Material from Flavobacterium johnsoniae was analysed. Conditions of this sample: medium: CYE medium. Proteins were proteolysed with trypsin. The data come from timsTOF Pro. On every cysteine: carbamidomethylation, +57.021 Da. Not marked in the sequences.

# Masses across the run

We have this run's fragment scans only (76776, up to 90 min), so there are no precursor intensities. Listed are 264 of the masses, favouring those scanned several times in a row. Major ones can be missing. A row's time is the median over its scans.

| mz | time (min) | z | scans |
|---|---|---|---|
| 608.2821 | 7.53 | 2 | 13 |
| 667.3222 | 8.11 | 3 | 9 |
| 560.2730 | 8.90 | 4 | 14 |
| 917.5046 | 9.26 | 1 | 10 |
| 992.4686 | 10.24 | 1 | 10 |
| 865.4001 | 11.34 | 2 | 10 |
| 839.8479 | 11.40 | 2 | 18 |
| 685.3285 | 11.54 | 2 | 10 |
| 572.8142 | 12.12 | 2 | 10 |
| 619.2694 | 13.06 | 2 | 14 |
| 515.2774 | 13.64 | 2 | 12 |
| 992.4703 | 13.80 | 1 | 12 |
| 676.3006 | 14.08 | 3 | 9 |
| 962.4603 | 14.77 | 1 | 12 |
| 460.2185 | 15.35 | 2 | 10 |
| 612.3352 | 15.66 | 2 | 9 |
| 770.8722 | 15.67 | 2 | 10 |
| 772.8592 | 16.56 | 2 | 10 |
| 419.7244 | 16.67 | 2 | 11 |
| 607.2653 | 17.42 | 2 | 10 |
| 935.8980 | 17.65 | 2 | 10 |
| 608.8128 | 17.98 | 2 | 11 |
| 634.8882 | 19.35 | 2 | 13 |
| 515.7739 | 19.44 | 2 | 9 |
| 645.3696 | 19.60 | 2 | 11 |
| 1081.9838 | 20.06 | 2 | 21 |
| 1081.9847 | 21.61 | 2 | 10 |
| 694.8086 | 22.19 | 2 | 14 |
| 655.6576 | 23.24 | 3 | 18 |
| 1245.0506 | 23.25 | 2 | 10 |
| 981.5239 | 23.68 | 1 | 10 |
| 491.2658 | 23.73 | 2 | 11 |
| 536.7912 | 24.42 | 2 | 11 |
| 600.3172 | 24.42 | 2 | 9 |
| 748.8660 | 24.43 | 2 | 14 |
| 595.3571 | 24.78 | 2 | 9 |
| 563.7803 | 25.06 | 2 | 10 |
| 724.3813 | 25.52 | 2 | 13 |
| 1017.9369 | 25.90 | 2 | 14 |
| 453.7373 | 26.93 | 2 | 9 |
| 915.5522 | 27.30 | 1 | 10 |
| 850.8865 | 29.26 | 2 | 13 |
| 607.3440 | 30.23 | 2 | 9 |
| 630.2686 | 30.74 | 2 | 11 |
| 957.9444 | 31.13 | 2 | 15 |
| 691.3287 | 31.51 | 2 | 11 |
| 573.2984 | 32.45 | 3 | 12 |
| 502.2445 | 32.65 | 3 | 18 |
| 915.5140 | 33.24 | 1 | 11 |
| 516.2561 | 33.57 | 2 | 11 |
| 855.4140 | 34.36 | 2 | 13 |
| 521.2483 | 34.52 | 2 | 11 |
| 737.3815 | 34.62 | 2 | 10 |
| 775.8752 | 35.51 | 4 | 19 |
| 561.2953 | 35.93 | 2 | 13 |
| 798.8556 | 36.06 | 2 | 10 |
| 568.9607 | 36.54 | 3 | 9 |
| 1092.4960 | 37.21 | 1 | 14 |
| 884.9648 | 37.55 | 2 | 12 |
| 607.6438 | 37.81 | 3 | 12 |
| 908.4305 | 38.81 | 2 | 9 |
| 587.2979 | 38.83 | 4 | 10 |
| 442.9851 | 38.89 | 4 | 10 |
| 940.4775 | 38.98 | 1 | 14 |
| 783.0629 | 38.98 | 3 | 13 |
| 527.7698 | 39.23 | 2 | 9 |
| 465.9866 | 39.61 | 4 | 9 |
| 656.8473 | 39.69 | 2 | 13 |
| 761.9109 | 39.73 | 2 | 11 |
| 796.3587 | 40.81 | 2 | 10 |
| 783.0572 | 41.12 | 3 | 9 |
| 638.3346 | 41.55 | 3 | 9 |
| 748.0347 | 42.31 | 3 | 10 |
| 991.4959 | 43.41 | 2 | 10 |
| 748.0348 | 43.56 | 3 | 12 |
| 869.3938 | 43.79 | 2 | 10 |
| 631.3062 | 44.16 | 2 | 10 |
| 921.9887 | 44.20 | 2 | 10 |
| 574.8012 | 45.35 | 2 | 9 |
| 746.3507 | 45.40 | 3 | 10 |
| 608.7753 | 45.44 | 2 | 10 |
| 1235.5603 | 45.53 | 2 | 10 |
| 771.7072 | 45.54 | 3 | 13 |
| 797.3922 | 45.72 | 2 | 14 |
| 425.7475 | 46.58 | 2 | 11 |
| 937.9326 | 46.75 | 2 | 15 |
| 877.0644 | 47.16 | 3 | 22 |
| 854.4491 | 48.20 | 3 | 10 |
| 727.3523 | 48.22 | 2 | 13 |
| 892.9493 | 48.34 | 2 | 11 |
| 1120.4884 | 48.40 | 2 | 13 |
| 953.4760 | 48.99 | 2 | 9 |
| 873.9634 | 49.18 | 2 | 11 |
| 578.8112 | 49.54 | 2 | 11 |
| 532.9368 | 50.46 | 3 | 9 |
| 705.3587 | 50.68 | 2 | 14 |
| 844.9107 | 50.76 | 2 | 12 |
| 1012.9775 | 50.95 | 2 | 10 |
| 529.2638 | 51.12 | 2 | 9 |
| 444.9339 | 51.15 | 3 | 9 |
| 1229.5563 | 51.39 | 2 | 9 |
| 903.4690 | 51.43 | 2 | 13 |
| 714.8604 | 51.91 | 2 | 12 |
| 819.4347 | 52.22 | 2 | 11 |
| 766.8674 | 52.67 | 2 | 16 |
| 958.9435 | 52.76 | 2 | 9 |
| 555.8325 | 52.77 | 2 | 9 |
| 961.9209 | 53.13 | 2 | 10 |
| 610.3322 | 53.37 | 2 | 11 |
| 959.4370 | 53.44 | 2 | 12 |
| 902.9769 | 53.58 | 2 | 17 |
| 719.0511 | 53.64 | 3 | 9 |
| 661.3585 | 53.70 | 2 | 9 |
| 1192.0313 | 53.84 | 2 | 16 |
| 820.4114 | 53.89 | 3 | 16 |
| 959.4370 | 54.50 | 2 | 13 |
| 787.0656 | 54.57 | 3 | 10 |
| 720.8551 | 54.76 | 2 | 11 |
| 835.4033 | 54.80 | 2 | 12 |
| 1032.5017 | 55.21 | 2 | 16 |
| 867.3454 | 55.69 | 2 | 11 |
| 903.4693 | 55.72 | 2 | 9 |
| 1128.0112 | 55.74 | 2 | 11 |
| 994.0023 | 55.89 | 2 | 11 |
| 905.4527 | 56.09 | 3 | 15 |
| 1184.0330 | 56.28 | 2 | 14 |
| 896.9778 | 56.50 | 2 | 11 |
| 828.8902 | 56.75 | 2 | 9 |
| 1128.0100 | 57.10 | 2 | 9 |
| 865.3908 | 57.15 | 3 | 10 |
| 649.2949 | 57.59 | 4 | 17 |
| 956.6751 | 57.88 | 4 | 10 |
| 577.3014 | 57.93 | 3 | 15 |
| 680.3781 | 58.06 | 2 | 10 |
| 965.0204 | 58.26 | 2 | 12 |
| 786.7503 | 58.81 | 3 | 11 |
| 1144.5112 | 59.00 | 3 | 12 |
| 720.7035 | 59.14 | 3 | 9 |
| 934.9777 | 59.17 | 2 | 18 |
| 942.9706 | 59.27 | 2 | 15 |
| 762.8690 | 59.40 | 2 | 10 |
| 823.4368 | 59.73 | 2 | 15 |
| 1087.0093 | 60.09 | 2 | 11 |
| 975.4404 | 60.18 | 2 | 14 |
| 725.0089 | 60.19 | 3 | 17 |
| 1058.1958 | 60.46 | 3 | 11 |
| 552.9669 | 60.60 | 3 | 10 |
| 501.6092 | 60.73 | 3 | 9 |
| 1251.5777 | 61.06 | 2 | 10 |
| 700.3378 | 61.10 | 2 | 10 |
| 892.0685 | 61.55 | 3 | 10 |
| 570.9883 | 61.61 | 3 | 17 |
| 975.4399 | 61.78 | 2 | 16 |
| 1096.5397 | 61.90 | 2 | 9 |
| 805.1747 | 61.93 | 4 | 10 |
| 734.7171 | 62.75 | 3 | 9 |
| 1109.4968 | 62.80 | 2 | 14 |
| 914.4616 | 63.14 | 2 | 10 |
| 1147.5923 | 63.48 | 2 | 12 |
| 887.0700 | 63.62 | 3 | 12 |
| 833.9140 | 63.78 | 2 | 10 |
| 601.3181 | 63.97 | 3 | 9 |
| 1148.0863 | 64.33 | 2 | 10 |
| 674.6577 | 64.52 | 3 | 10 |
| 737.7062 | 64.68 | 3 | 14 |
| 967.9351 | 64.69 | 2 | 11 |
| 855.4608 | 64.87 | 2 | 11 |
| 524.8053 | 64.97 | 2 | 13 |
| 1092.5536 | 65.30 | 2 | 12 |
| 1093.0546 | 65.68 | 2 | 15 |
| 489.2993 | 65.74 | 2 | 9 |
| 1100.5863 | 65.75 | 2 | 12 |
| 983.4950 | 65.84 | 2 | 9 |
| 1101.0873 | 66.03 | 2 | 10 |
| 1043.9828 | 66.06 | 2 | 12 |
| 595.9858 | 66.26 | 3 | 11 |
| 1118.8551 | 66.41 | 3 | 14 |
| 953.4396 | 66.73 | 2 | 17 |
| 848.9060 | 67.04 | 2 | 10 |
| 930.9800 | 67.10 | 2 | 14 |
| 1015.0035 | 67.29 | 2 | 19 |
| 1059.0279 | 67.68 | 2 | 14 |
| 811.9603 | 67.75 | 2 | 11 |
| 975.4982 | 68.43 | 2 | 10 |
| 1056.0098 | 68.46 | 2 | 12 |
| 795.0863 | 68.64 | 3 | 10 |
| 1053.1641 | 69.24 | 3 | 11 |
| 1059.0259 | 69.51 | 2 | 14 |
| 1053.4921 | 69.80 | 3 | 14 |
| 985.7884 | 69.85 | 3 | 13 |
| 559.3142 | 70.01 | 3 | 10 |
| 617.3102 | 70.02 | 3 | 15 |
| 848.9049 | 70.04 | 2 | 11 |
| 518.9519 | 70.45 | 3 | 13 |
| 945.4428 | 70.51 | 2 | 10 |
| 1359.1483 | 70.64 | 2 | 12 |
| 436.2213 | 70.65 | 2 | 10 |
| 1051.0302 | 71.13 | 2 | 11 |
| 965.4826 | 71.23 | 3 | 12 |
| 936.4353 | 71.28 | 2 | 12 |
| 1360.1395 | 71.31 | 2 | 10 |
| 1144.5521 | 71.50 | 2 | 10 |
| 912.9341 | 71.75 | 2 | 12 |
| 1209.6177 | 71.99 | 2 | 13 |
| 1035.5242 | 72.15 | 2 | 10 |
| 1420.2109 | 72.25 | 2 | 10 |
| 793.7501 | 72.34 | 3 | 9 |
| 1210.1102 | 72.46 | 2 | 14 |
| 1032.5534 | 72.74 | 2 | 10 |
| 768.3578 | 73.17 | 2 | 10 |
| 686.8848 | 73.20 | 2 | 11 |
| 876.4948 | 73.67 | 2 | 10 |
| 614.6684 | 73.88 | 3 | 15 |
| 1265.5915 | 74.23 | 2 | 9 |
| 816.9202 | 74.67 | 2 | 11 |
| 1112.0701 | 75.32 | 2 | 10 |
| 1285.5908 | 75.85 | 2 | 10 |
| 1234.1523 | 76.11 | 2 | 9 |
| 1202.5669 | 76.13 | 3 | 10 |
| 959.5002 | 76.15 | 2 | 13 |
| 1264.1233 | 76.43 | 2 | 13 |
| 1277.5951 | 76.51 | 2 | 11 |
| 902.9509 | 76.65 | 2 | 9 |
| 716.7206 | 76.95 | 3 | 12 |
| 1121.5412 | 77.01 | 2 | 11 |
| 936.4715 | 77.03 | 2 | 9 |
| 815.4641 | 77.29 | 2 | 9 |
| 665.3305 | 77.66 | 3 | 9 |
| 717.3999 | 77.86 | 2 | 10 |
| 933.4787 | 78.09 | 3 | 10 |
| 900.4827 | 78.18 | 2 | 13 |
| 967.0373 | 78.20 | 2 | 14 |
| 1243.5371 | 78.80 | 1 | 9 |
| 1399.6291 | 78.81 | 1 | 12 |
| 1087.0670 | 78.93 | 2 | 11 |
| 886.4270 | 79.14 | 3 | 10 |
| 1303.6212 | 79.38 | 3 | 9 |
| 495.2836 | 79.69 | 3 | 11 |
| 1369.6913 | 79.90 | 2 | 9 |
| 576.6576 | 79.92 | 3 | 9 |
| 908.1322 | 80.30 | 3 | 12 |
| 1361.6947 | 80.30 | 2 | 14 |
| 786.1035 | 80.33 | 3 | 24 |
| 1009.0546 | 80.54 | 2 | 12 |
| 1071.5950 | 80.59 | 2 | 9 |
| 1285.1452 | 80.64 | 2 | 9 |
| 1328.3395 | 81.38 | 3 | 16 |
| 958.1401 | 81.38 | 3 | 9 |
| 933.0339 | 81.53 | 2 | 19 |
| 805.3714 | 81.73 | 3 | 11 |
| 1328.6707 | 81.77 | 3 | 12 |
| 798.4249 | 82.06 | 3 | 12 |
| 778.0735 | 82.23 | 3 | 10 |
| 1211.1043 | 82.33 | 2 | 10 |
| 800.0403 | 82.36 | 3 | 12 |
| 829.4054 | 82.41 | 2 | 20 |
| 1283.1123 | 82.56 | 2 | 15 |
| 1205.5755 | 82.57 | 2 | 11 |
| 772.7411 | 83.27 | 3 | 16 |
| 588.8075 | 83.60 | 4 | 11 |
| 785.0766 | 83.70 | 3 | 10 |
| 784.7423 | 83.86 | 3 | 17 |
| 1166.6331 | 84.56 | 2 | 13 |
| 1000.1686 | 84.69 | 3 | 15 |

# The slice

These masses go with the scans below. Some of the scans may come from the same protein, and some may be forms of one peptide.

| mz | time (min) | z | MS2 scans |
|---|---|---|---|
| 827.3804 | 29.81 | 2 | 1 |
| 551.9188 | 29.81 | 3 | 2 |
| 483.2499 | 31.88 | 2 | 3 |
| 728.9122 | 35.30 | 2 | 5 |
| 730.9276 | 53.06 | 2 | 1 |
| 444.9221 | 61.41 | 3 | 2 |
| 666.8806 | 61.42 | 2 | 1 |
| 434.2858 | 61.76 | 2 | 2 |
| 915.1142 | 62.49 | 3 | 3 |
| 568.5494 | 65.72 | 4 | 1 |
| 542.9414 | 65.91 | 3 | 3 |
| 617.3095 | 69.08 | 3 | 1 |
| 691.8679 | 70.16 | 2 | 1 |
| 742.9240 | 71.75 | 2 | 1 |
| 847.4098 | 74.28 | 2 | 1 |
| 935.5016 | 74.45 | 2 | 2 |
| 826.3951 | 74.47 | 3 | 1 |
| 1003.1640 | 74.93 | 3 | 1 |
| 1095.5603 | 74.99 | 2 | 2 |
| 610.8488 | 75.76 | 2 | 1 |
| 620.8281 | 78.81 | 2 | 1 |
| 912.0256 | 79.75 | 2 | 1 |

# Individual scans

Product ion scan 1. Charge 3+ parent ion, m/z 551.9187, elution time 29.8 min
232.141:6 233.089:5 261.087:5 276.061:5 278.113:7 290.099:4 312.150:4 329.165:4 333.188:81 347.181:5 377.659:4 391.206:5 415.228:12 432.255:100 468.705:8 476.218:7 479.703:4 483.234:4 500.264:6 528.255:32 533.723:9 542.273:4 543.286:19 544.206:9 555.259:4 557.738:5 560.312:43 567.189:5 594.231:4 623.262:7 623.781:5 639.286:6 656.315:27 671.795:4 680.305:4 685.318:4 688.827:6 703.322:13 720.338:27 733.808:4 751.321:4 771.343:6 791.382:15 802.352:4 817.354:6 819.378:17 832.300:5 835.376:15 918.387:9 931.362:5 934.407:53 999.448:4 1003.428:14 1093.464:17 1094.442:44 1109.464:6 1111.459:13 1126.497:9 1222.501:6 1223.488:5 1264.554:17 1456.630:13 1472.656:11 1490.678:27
Peptide: YNLHQYDCQVTGR
Estimated probability: 0.99
From: Peptidoglycan hydrolase (Fjoh_1913, A5FIM2)
Fragment assignments:
y2 232.14
b2-NH3 261.09
b2 278.11
y3 333.19
y4-NH3 415.23
y4 432.26
a4 500.26
b4 528.26
internal-LHQY 542.27
y5-NH3 543.29
y5 560.31
internal-QYDC 567.19
b5-NH3 639.29
b5 656.32
y11-NH3++ 680.31
y11++ 688.83
y6-NH3 703.32
y6 720.34
a6 791.38
b6-NH3 802.35
y7-H2O 817.35
b6 819.38
y7 835.38
b7 934.41
b8 1094.44
y9-NH3 1109.46
y9 1126.50
b9 1222.50
y12-H2O 1472.66
y12 1490.68

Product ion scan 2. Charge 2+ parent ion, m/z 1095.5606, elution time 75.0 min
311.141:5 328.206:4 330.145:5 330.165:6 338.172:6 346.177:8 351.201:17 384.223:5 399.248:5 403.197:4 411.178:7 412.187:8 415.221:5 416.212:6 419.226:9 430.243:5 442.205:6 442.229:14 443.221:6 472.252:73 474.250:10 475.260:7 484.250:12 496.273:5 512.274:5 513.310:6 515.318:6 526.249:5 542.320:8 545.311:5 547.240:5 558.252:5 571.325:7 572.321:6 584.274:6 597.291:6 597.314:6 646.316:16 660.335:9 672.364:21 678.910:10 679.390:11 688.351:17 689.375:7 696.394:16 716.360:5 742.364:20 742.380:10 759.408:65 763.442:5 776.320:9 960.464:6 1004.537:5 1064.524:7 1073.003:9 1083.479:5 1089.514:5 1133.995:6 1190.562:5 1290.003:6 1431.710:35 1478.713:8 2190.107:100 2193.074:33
Peptide: INVDVFAPGEEIYATVPNNK
Estimated probability: 0.90
From: Peptidase families S8 and S53, subtilisin, kexin, sedolisin (Fjoh_1190, A5FKP7)
Fragment assignments:
b4 442.23
y4 472.25
internal-PGEEI 526.25
y5 571.33
y6 672.36
y13++ 716.36
b7-NH3 742.38
b7 759.41
y13 1431.71
prec 2190.11

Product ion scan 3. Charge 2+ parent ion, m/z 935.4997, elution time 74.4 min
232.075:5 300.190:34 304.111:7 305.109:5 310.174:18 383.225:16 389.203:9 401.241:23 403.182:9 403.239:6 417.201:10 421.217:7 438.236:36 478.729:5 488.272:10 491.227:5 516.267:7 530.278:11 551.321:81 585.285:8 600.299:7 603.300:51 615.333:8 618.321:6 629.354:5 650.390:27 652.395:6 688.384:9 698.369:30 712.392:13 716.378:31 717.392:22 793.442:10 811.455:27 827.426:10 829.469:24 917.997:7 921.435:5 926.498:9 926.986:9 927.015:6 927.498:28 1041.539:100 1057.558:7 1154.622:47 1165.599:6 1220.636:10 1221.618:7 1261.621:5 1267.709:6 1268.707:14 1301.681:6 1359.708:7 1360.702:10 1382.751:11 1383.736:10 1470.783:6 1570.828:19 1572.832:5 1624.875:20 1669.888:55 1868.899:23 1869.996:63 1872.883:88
Peptide: TVVTSDLINNYVLQYK
Estimated probability: 0.99
From: Peptidoglycan hydrolase (Fjoh_1913, A5FIM2)
Fragment assignments:
b3 300.19
y2 310.17
b4-H2O 383.23
b4 401.24
internal-VTSD 403.18
internal-TSDL 417.20
y3 438.24
b5 488.27
internal-NNYV 491.23
y4 551.32
b6-H2O 585.29
b6 603.30
y5 650.39
b7-H2O 698.37
b7 716.38
b8-H2O 811.46
b8 829.47
prec-H2O++ 926.50
prec-NH3++ 926.99
y7 927.50
y8 1041.54
b10 1057.56
y9 1154.62
y10 1267.71
b12-H2O 1301.68
y11 1382.75
y13 1570.83
y14 1669.89
prec 1870.00

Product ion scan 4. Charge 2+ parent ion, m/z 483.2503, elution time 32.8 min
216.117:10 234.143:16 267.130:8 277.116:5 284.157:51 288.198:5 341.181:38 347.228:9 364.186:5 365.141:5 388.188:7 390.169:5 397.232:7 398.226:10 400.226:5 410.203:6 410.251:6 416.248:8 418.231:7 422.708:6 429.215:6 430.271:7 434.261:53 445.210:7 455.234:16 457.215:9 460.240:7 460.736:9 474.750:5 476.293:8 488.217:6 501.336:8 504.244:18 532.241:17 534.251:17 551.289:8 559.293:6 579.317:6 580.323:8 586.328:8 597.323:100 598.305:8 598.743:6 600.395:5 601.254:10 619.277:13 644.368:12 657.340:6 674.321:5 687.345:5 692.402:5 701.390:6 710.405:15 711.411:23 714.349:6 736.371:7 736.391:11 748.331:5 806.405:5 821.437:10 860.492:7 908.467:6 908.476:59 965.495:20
Peptide: GDT(-h2o)LYSISK
Estimated probability: 0.60
Other contenders: GD(-h2o)TLYSISK [0.25]
From: Peptidoglycan hydrolase (Fjoh_1913, A5FIM2)
Fragment assignments under the best match:
y2 234.14
y3 347.23
internal-LYS 364.19
y7++ 397.23
y4-H2O 416.25
y4 434.26
a5 504.24
b5 532.24
y5-H2O 579.32
y5 597.32
b6-H2O 601.25
b6 619.28
y6-H2O 692.40
y6 710.41
b7-H2O 714.35
y8 908.48
prec 965.50

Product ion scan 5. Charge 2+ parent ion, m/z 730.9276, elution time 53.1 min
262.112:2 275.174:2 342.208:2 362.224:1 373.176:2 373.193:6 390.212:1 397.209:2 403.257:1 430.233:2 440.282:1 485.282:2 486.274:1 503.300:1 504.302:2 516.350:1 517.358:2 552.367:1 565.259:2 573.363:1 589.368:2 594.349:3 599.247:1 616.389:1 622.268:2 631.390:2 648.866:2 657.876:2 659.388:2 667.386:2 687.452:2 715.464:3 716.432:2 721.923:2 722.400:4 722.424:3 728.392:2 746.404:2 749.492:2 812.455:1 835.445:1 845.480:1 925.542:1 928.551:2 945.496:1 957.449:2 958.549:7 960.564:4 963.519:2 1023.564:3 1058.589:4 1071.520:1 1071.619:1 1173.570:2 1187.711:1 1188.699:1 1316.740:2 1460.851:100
Peptide: KFNLLVDDLKQK
Estimated probability: 0.99
From: Peptidoglycan hydrolase (Fjoh_1913, A5FIM2)
Fragment assignments:
y2 275.17
a3 362.22
b3-NH3 373.19
b3 390.21
b4-H2O 485.28
b4-NH3 486.27
b4 503.30
y4 516.35
b5 616.39
y5 631.39
b11-H2O++ 648.87
b11++ 657.88
a6 687.45
b6 715.46
prec-H2O++ 721.92
prec-NH3++ 722.42
y6-H2O 728.39
y6 746.40
b7-H2O 812.46
y7 845.48
b8 945.50
y8 958.55
b9 1058.59
prec 1460.85

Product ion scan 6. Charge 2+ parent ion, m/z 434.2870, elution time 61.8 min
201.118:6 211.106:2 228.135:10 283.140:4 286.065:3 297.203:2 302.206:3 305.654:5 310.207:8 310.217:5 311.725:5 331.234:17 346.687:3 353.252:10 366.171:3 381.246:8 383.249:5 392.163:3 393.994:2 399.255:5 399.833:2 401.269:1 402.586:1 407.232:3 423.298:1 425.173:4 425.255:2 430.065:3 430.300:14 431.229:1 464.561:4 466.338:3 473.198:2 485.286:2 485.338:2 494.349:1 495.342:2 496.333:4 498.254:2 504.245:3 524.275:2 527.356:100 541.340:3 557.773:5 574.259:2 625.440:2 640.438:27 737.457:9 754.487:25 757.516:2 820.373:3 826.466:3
Peptide: NILPLIGK
Estimated probability: 0.85
Other contenders: none of these [0.15]
From: Demethylmenaquinone methyltransferase (menG, A0A1M5GM39)
Fragment assignments:
b2-NH3 211.11
b2 228.14
y4 430.30
y5 527.36
y6 640.44

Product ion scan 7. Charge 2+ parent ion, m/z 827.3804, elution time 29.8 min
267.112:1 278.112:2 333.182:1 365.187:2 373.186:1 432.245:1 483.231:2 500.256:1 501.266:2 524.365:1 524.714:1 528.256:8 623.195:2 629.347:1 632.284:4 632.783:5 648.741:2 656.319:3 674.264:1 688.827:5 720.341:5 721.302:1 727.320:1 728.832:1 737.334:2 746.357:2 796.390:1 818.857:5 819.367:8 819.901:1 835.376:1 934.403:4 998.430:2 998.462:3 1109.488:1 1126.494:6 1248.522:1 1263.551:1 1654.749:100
Same neutral mass as scan 1, in a different charge state and at about the same time. Recurring here: that scan's b5, b6, b7, y3, y6, y7, y9 and y11++.
Peptide: YNLHQYDCQVTGR
Estimated probability: 0.99
From: Peptidoglycan hydrolase (Fjoh_1913, A5FIM2)
Fragment assignments:
b2 278.11
y3 333.18
b3-H2O 373.19
b4 528.26
y10++ 632.28
y10++ iso1 632.78
b5 656.32
y11++ 688.83
y6 720.34
y12-NH3++ 737.33
prec-NH3++ 818.86
b6 819.37
y7 835.38
b7 934.40
y8 998.43
y9-NH3 1109.49
y9 1126.49
y10 1263.55

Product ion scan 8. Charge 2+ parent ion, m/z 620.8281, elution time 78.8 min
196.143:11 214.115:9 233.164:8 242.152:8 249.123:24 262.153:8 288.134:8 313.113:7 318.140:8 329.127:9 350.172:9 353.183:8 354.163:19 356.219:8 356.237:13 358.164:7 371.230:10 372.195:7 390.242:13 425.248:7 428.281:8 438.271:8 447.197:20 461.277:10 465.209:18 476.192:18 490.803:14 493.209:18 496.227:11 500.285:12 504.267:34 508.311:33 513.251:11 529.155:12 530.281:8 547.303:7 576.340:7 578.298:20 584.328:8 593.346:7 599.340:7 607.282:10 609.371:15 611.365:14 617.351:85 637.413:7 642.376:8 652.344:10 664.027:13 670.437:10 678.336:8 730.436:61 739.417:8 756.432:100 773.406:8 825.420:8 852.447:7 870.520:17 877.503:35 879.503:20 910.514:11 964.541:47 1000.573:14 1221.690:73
Peptide: EFSFLLDLEK
Estimated probability: 0.99
From: Proline-specific endopeptidase (Fjoh_2556, A5FGU1)
Fragment assignments:
a2 249.12
internal-DLE 358.16
y3-H2O 371.23
internal-SFLL 461.28
b4-H2O 493.21
y4 504.27
y9-H2O++ 547.30
y5-H2O 599.34
y5 617.35
y6 730.44
y7 877.50
y8 964.54

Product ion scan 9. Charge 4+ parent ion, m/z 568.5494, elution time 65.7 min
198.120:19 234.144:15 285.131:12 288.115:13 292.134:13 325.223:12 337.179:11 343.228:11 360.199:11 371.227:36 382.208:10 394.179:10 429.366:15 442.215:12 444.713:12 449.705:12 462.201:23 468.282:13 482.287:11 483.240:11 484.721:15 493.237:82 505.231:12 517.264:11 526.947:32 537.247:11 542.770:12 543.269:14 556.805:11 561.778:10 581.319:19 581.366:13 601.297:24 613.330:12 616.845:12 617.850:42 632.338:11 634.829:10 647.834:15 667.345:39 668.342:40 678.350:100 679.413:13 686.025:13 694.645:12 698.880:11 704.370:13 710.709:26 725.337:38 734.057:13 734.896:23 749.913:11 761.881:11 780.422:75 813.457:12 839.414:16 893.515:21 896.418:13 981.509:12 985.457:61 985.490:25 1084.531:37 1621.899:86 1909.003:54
Peptide: AAGYATDPKYPDKLISYIER
Estimated probability: 0.90
From: Peptidoglycan hydrolase (Fjoh_1913, A5FIM2)
Fragment assignments:
y6-NH3++ 382.21
internal-PKYPD 601.30
y15+++ 613.33
y5 667.35
y11++ 698.88
y19+++ 734.06
y6 780.42
y7 893.52
y13 1621.90
y16 1909.00

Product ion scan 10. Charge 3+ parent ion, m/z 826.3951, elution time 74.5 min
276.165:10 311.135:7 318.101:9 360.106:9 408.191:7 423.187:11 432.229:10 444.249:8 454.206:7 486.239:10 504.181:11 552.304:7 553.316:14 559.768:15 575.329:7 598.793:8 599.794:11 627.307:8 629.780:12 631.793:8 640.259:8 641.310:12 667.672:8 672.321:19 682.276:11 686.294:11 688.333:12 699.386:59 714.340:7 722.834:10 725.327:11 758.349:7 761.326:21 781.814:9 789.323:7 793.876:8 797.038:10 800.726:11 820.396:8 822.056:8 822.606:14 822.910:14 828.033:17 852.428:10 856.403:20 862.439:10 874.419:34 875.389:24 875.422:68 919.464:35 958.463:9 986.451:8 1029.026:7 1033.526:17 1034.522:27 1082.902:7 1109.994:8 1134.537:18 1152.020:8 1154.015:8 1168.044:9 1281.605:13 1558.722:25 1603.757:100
Peptide: IKEDDSSVPYFYNGYFYITR
Estimated probability: 0.99
From: Proline-specific endopeptidase (Fjoh_2556, A5FGU1)
Fragment assignments:
y2 276.17
internal-EDD 360.11
internal-PYF 408.19
b9++ 486.24
y4 552.30
y9++ 598.79
b11++ 641.31
y10++ 672.32
y5 699.39
b12++ 722.83
y12-NH3++ 793.88
prec-H2O+++ 820.40
b8-H2O 856.40
y6 862.44
b8 874.42
y7 919.46
y8 1033.53
y18-NH3++ 1109.99
b10 1134.54
b19++ 1152.02
b11 1281.61
b13 1558.72
y12 1603.76

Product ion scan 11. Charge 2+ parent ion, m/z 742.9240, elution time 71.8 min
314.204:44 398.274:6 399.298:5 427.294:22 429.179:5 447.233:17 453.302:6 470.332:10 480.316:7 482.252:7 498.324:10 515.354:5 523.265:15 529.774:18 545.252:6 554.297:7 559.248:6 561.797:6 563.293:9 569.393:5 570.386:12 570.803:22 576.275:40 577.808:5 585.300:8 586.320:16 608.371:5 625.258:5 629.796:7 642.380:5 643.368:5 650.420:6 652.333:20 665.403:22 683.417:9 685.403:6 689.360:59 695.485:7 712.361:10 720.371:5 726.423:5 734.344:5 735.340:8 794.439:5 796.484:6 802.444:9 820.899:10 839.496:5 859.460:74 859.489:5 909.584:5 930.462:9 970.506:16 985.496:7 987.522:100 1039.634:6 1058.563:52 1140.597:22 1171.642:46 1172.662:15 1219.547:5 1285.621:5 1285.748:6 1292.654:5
Peptide: SIILAQGILESGAGR
Estimated probability: 0.99
From: Peptidoglycan hydrolase (Fjoh_1913, A5FIM2)
Fragment assignments:
b3 314.20
a4 399.30
b4 427.29
y5 447.23
a5 470.33
b5-H2O 480.32
b5 498.32
y11++ 529.77
y6-NH3 559.25
y6 576.28
y12-NH3++ 577.81
y12++ 586.32
b6-H2O 608.37
b7-H2O 665.40
b7 683.42
y7 689.36
b8 796.48
y8 802.44
y9 859.46
b9 909.58
y10-NH3 970.51
y10 987.52
y11 1058.56
y12 1171.64

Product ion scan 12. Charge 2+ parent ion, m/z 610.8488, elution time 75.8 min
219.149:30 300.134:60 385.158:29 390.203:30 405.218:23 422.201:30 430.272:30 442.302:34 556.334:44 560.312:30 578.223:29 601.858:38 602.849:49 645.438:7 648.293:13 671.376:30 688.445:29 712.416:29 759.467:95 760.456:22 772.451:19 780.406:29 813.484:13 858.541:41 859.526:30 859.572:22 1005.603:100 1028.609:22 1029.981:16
Peptide: NTFVDALLLSK
Estimated probability: 0.90
From: Uncharacterized protein (SAMN05444388_10470, A0A1M5M806)
Fragment assignments:
y4-H2O 442.30
b6 648.29
y7 759.47
y8 858.54
y9 1005.60

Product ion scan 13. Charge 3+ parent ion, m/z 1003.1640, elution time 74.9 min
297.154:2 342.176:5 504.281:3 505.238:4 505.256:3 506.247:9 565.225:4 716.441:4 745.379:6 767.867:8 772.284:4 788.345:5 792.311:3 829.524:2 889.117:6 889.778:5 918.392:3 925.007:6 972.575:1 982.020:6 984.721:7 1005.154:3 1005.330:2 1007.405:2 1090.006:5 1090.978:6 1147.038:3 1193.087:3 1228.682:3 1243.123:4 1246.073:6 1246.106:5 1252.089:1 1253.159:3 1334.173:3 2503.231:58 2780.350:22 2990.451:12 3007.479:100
Peptide: NINYPNDSEDNVKEFADNVITIGAINK
Estimated probability: 0.90
From: Peptidase families S8 and S53, subtilisin, kexin, sedolisin (Fjoh_1190, A5FKP7)
Fragment assignments:
b3 342.18
internal-VKEF 504.28
b4 505.24
y7 716.44
y8 829.52
b8 918.39
y12 1228.68
y23-H2O++ 1243.12
y23 2503.23
y25 2780.35

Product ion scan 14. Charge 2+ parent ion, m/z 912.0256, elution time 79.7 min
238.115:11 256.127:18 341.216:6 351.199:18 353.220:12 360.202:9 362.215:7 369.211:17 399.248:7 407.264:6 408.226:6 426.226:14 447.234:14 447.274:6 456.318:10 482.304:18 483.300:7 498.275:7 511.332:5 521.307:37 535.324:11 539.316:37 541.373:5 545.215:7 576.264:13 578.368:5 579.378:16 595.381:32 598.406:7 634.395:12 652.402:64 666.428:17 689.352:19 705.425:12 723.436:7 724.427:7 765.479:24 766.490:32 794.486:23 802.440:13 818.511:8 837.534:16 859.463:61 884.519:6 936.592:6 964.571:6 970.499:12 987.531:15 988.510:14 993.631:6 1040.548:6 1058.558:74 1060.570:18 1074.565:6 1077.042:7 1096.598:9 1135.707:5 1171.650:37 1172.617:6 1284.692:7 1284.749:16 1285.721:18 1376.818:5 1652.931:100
Compared with scan 11, this peptide measures about 338.20 Da heavier. Recurring here: that scan's y5, y6, y7, y8, y9, y10, y11 and y12. Moved by the same mass: scan 11's b3 to 652.40 (b7 here).
Peptide: GIPASIILAQGILESGAGR
Estimated probability: 0.99
From: Peptidoglycan hydrolase (Fjoh_1913, A5FIM2)
Fragment assignments:
internal-PAS 256.13
y4 360.20
internal-IPAS 369.21
b5-H2O 408.23
y5 447.23
b6-H2O 521.31
b6 539.32
y6 576.26
internal-PASIIL 595.38
b7-H2O 634.40
b7 652.40
y7 689.35
b8 765.48
y8 802.44
b9-H2O 818.51
y9 859.46
a10 936.59
b10 964.57
y10-NH3 970.50
y10 987.53
y11-H2O 1040.55
y11 1058.56
y12 1171.65
y13 1284.75
b14 1376.82
y17 1652.93

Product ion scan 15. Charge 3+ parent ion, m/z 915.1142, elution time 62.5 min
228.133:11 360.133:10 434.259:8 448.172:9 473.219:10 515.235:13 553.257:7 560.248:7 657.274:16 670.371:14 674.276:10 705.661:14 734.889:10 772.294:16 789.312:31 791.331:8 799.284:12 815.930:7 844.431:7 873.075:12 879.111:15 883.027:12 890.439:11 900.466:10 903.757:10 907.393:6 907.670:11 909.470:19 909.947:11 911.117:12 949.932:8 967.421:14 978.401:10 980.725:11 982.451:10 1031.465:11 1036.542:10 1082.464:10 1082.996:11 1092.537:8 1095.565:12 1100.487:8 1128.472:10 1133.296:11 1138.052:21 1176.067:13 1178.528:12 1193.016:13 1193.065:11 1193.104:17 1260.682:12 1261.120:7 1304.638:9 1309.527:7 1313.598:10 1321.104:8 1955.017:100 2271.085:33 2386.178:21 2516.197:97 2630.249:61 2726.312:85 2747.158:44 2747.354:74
Peptide: INMNSNDPNLYEVQKGDTLYSISK
Estimated probability: 0.90
From: Peptidoglycan hydrolase (Fjoh_1913, A5FIM2)
Fragment assignments:
b2 228.13
internal-NMN 360.13
y4 434.26
b4 473.22
b5 560.25
b6-NH3 657.27
b7-NH3 772.29
b7 789.31
y14++ 815.93
y8-NH3 909.47
y19++ 1092.54
y21++ 1193.07
y17 1955.02
y20 2271.09
y22 2516.20
y23 2630.25

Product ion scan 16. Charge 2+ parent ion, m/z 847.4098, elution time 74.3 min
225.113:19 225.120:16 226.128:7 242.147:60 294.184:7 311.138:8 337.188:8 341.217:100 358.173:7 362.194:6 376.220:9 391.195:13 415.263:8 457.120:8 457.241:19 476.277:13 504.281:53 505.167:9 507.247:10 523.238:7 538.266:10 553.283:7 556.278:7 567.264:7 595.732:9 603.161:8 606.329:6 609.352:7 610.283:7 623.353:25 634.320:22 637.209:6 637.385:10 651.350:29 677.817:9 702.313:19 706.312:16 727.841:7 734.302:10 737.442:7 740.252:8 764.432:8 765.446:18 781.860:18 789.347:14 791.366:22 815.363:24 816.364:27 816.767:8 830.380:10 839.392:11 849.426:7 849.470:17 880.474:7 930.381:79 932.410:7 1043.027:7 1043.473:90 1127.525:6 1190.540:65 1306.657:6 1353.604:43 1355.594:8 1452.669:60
Peptide: IQVYFIDNDEYFK
Estimated probability: 0.99
From: starch synthase (SAMN05444388_10816, A0A1M5R6K8)
Fragment assignments:
b2-NH3 225.12
b2 242.15
y2 294.18
internal-YF 311.14
b3 341.22
internal-QVY 391.20
y3 457.24
b4 504.28
internal-QVYF 538.27
a5 623.35
b5-NH3 634.32
b5 651.35
b6 764.43
y12-H2O++ 781.86
y6 815.36
y7 930.38
y8 1043.47
y9 1190.54
y10 1353.60
y11 1452.67

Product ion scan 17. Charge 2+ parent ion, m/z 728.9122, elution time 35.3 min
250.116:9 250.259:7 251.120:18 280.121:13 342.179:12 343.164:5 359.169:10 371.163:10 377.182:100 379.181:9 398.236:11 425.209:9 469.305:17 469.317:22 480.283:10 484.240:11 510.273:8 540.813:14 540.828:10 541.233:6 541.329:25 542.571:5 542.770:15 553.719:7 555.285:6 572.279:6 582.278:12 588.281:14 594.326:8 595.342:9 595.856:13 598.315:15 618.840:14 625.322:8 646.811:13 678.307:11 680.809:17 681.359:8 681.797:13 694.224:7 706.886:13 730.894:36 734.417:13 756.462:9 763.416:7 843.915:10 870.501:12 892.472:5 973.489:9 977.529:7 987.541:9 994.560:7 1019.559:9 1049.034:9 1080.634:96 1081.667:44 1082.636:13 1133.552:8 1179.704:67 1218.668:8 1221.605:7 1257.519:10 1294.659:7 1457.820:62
Peptide: NYVPINTSVPPKK
Estimated probability: 0.90
From: Peptidoglycan hydrolase (Fjoh_1913, A5FIM2)
Fragment assignments:
a2 250.12
b3-H2O 359.17
b3 377.18
y4 469.32
y10++ 540.83
y7 756.46
y8 870.50
y10 1080.63
y11 1179.70

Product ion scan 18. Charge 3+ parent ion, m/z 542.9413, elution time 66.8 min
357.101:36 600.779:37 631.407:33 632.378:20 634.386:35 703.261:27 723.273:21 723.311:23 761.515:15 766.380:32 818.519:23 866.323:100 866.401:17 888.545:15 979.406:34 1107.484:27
Peptide: DGYRDDSGIQFLIK
Estimated probability: 0.90
From: CMP deaminase (BKM63_04000, A0A1J7BXK4)
Fragment assignments:
y7 818.52
b8 866.32
b9 979.41
b10 1107.48

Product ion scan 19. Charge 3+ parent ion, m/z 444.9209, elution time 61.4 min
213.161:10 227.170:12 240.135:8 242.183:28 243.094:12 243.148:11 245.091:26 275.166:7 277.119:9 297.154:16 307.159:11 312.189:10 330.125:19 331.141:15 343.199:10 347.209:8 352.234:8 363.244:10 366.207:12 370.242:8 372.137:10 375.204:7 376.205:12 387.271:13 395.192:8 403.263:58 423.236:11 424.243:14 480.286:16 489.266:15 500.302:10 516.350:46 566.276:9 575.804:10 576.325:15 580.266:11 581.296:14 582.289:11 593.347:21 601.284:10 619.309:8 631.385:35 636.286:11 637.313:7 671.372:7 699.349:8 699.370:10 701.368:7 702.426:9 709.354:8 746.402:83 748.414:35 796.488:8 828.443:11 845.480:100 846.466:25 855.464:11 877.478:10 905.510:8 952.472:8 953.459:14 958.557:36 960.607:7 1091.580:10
Compared with scan 5, the neutral mass is about 128.10 Da lighter. Recurring here: scan 5's y2, y4, y5, y6, y7 and y8. Shifted by that mass: that scan's b4 to 375.20 (b3 here).
Peptide: FNLLVDDLKQK
Estimated probability: 0.99
From: Peptidoglycan hydrolase (Fjoh_1913, A5FIM2)
Fragment assignments:
internal-LV 213.16
b2-NH3 245.09
y2 275.17
a3 347.21
internal-LKQ 370.24
b3 375.20
y3 403.26
y7++ 423.24
y4 516.35
y10++ 593.35
y5 631.39
y6 746.40
y7-NH3 828.44
y7 845.48
y8 958.56

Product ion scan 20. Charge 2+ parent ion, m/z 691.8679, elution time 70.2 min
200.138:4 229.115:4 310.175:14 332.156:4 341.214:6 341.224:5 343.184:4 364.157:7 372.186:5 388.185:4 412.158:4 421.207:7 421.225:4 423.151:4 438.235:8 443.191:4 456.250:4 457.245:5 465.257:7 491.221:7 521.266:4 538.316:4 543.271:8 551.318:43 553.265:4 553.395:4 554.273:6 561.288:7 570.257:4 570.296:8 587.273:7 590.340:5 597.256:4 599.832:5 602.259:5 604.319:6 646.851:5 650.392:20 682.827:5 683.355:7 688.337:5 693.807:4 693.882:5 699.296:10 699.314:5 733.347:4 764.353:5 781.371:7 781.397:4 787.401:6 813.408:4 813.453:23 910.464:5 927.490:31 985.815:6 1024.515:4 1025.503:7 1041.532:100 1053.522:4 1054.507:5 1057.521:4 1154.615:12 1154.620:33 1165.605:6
Against scan 3, the neutral mass is about 487.26 Da lighter. The peaks in common include that scan's y2, y3, y4, y5, y7, y8 and y9. Moved by the same mass: that scan's b7 to 229.12 (b2 here), b10 to 570.30 (b5 here).
Peptide: DLINNYVLQYK
Estimated probability: 0.99
From: Peptidoglycan hydrolase (Fjoh_1913, A5FIM2)
Fragment assignments:
b2 229.12
y2 310.18
y3-NH3 421.21
y3 438.24
b4 456.25
internal-NNYV 491.22
y8++ 521.27
y4 551.32
b5-NH3 553.27
b5 570.30
y5 650.39
prec-NH3++ 683.36
b6 733.35
y6 813.45
y7-NH3 910.46
y7 927.49
y8-NH3 1024.52
y8 1041.53
y9 1154.62

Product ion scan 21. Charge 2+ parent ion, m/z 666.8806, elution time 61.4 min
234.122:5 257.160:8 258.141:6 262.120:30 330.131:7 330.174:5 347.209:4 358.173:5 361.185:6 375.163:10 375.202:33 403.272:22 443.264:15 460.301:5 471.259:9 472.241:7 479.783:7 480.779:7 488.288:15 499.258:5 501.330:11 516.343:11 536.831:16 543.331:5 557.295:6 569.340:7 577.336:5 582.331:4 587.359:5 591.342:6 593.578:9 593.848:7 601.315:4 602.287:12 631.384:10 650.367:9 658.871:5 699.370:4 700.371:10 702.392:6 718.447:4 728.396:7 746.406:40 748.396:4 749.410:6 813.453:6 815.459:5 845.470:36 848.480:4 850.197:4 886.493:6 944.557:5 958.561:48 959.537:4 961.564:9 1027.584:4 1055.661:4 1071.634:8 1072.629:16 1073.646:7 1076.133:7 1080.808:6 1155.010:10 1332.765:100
The same neutral mass as scan 19, at another charge and at about the same time. Recurring here: that scan's b3, y3, y4, y5, y6, y7 and y8.
Peptide: FNLLVDDLKQK
Estimated probability: 0.99
From: Peptidoglycan hydrolase (Fjoh_1913, A5FIM2)
Fragment assignments:
a2 234.12
y2-H2O 257.16
y2-NH3 258.14
b2 262.12
internal-VDD 330.13
a3 347.21
b3-NH3 358.17
b3 375.20
y3 403.27
b4-NH3 471.26
internal-DDLK 472.24
y8++ 479.78
b4 488.29
y4 516.34
b5-H2O 569.34
b5 587.36
y5 631.38
b6 702.39
y6-H2O 728.40
y6 746.41
y7 845.47
y8 958.56
y9 1071.63

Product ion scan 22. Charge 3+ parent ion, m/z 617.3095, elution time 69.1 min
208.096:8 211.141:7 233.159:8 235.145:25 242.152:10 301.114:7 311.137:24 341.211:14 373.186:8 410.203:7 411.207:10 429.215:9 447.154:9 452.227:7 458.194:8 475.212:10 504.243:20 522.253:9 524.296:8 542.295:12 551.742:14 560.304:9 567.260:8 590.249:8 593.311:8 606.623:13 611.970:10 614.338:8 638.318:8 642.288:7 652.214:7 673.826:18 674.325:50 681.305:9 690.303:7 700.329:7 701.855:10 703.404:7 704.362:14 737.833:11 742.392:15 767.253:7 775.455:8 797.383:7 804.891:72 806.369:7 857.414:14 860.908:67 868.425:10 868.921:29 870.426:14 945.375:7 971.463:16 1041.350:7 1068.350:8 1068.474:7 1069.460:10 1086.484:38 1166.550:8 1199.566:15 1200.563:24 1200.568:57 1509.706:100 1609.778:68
Compared with scan 16, this peptide measures about 156.10 Da heavier. Recurring here: that scan's b2. Moved by the same mass: that scan's y6 to 971.46 (y7 here), y7 to 1086.48 (y8 here), y8 to 1199.57 (y9 here), y10 to 1509.71 (y11 here).
Peptide: IQVYFIDNDEYFKR
Estimated probability: 0.99
From: starch synthase (SAMN05444388_10816, A0A1M5R6K8)
Fragment assignments:
b2 242.15
y6++ 429.22
y10++ 673.83
y5 742.39
y12++ 804.89
y6 857.41
y13++ 868.92
y7 971.46
y8-H2O 1068.47
y8-NH3 1069.46
y8 1086.48
y9 1199.57
y11 1509.71

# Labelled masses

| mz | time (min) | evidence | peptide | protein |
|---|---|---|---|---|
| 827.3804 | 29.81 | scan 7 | YNLHQYDCQVTGR | Peptidoglycan hydrolase (A5FIM2) |
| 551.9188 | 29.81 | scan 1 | YNLHQYDCQVTGR | Peptidoglycan hydrolase (A5FIM2) |
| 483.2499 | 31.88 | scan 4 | GDT(-h2o)LYSISK (site uncertain) | Peptidoglycan hydrolase (A5FIM2) |
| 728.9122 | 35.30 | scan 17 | NYVPINTSVPPKK | Peptidoglycan hydrolase (A5FIM2) |
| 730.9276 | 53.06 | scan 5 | KFNLLVDDLKQK | Peptidoglycan hydrolase (A5FIM2) |
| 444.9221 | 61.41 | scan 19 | FNLLVDDLKQK | Peptidoglycan hydrolase (A5FIM2) |
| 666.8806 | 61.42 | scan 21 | FNLLVDDLKQK | Peptidoglycan hydrolase (A5FIM2) |
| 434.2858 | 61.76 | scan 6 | NILPLIGK | menG |
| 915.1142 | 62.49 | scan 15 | INMNSNDPNLYEVQKGDTLYSISK | Peptidoglycan hydrolase (A5FIM2) |
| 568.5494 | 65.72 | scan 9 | AAGYATDPKYPDKLISYIER | Peptidoglycan hydrolase (A5FIM2) |
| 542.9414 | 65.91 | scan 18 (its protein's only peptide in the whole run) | DGYRDDSGIQFLIK | CMP deaminase (A0A1J7BXK4) (rests on one peptide) |
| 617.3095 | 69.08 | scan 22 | IQVYFIDNDEYFKR | starch synthase (A0A1M5R6K8) |
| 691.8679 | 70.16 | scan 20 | DLINNYVLQYK | Peptidoglycan hydrolase (A5FIM2) |
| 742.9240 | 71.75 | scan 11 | SIILAQGILESGAGR | Peptidoglycan hydrolase (A5FIM2) |
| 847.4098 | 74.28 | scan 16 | IQVYFIDNDEYFK | starch synthase (A0A1M5R6K8) |
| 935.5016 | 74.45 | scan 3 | TVVTSDLINNYVLQYK | Peptidoglycan hydrolase (A5FIM2) |
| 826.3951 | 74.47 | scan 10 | IKEDDSSVPYFYNGYFYITR | Proline-specific endopeptidase (A5FGU1) |
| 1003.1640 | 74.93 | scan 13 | NINYPNDSEDNVKEFADNVITIGAINK | Peptidase families S8 and S53, subtilisin, kexin, sedolisin (A5FKP7) |
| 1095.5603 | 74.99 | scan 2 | INVDVFAPGEEIYATVPNNK | Peptidase families S8 and S53, subtilisin, kexin, sedolisin (A5FKP7) |
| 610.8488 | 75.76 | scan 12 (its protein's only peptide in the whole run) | NTFVDALLLSK | Uncharacterized protein (A0A1M5M806) (rests on one peptide) |
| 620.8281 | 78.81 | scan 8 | EFSFLLDLEK | Proline-specific endopeptidase (A5FGU1) |
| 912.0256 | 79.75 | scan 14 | GIPASIILAQGILESGAGR | Peptidoglycan hydrolase (A5FIM2) |

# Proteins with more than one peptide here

- Scans 1, 3, 4, 5, 7, 9, 11, 14, 15, 17, 19, 20 and 21: 11 peptides of Peptidoglycan hydrolase (Fjoh_1913, A5FIM2). These scans cover residues 68-83, 94-112, 190-235 and 246-281 of its 298 residues.
- Scans 2 and 13: 2 peptides of Peptidase families S8 and S53, subtilisin, kexin, sedolisin (Fjoh_1190, A5FKP7). These scans cover residues 393-419 and 435-454 of its 544 residues.
- Scans 8 and 10: 2 peptides of Proline-specific endopeptidase (Fjoh_2556, A5FGU1). These scans cover residues 72-91 and 674-683 of its 686 residues.
- Scans 16 and 22: 2 peptides of starch synthase (SAMN05444388_10816, A0A1M5R6K8). These scans cover residues 89-102 of its 268 residues.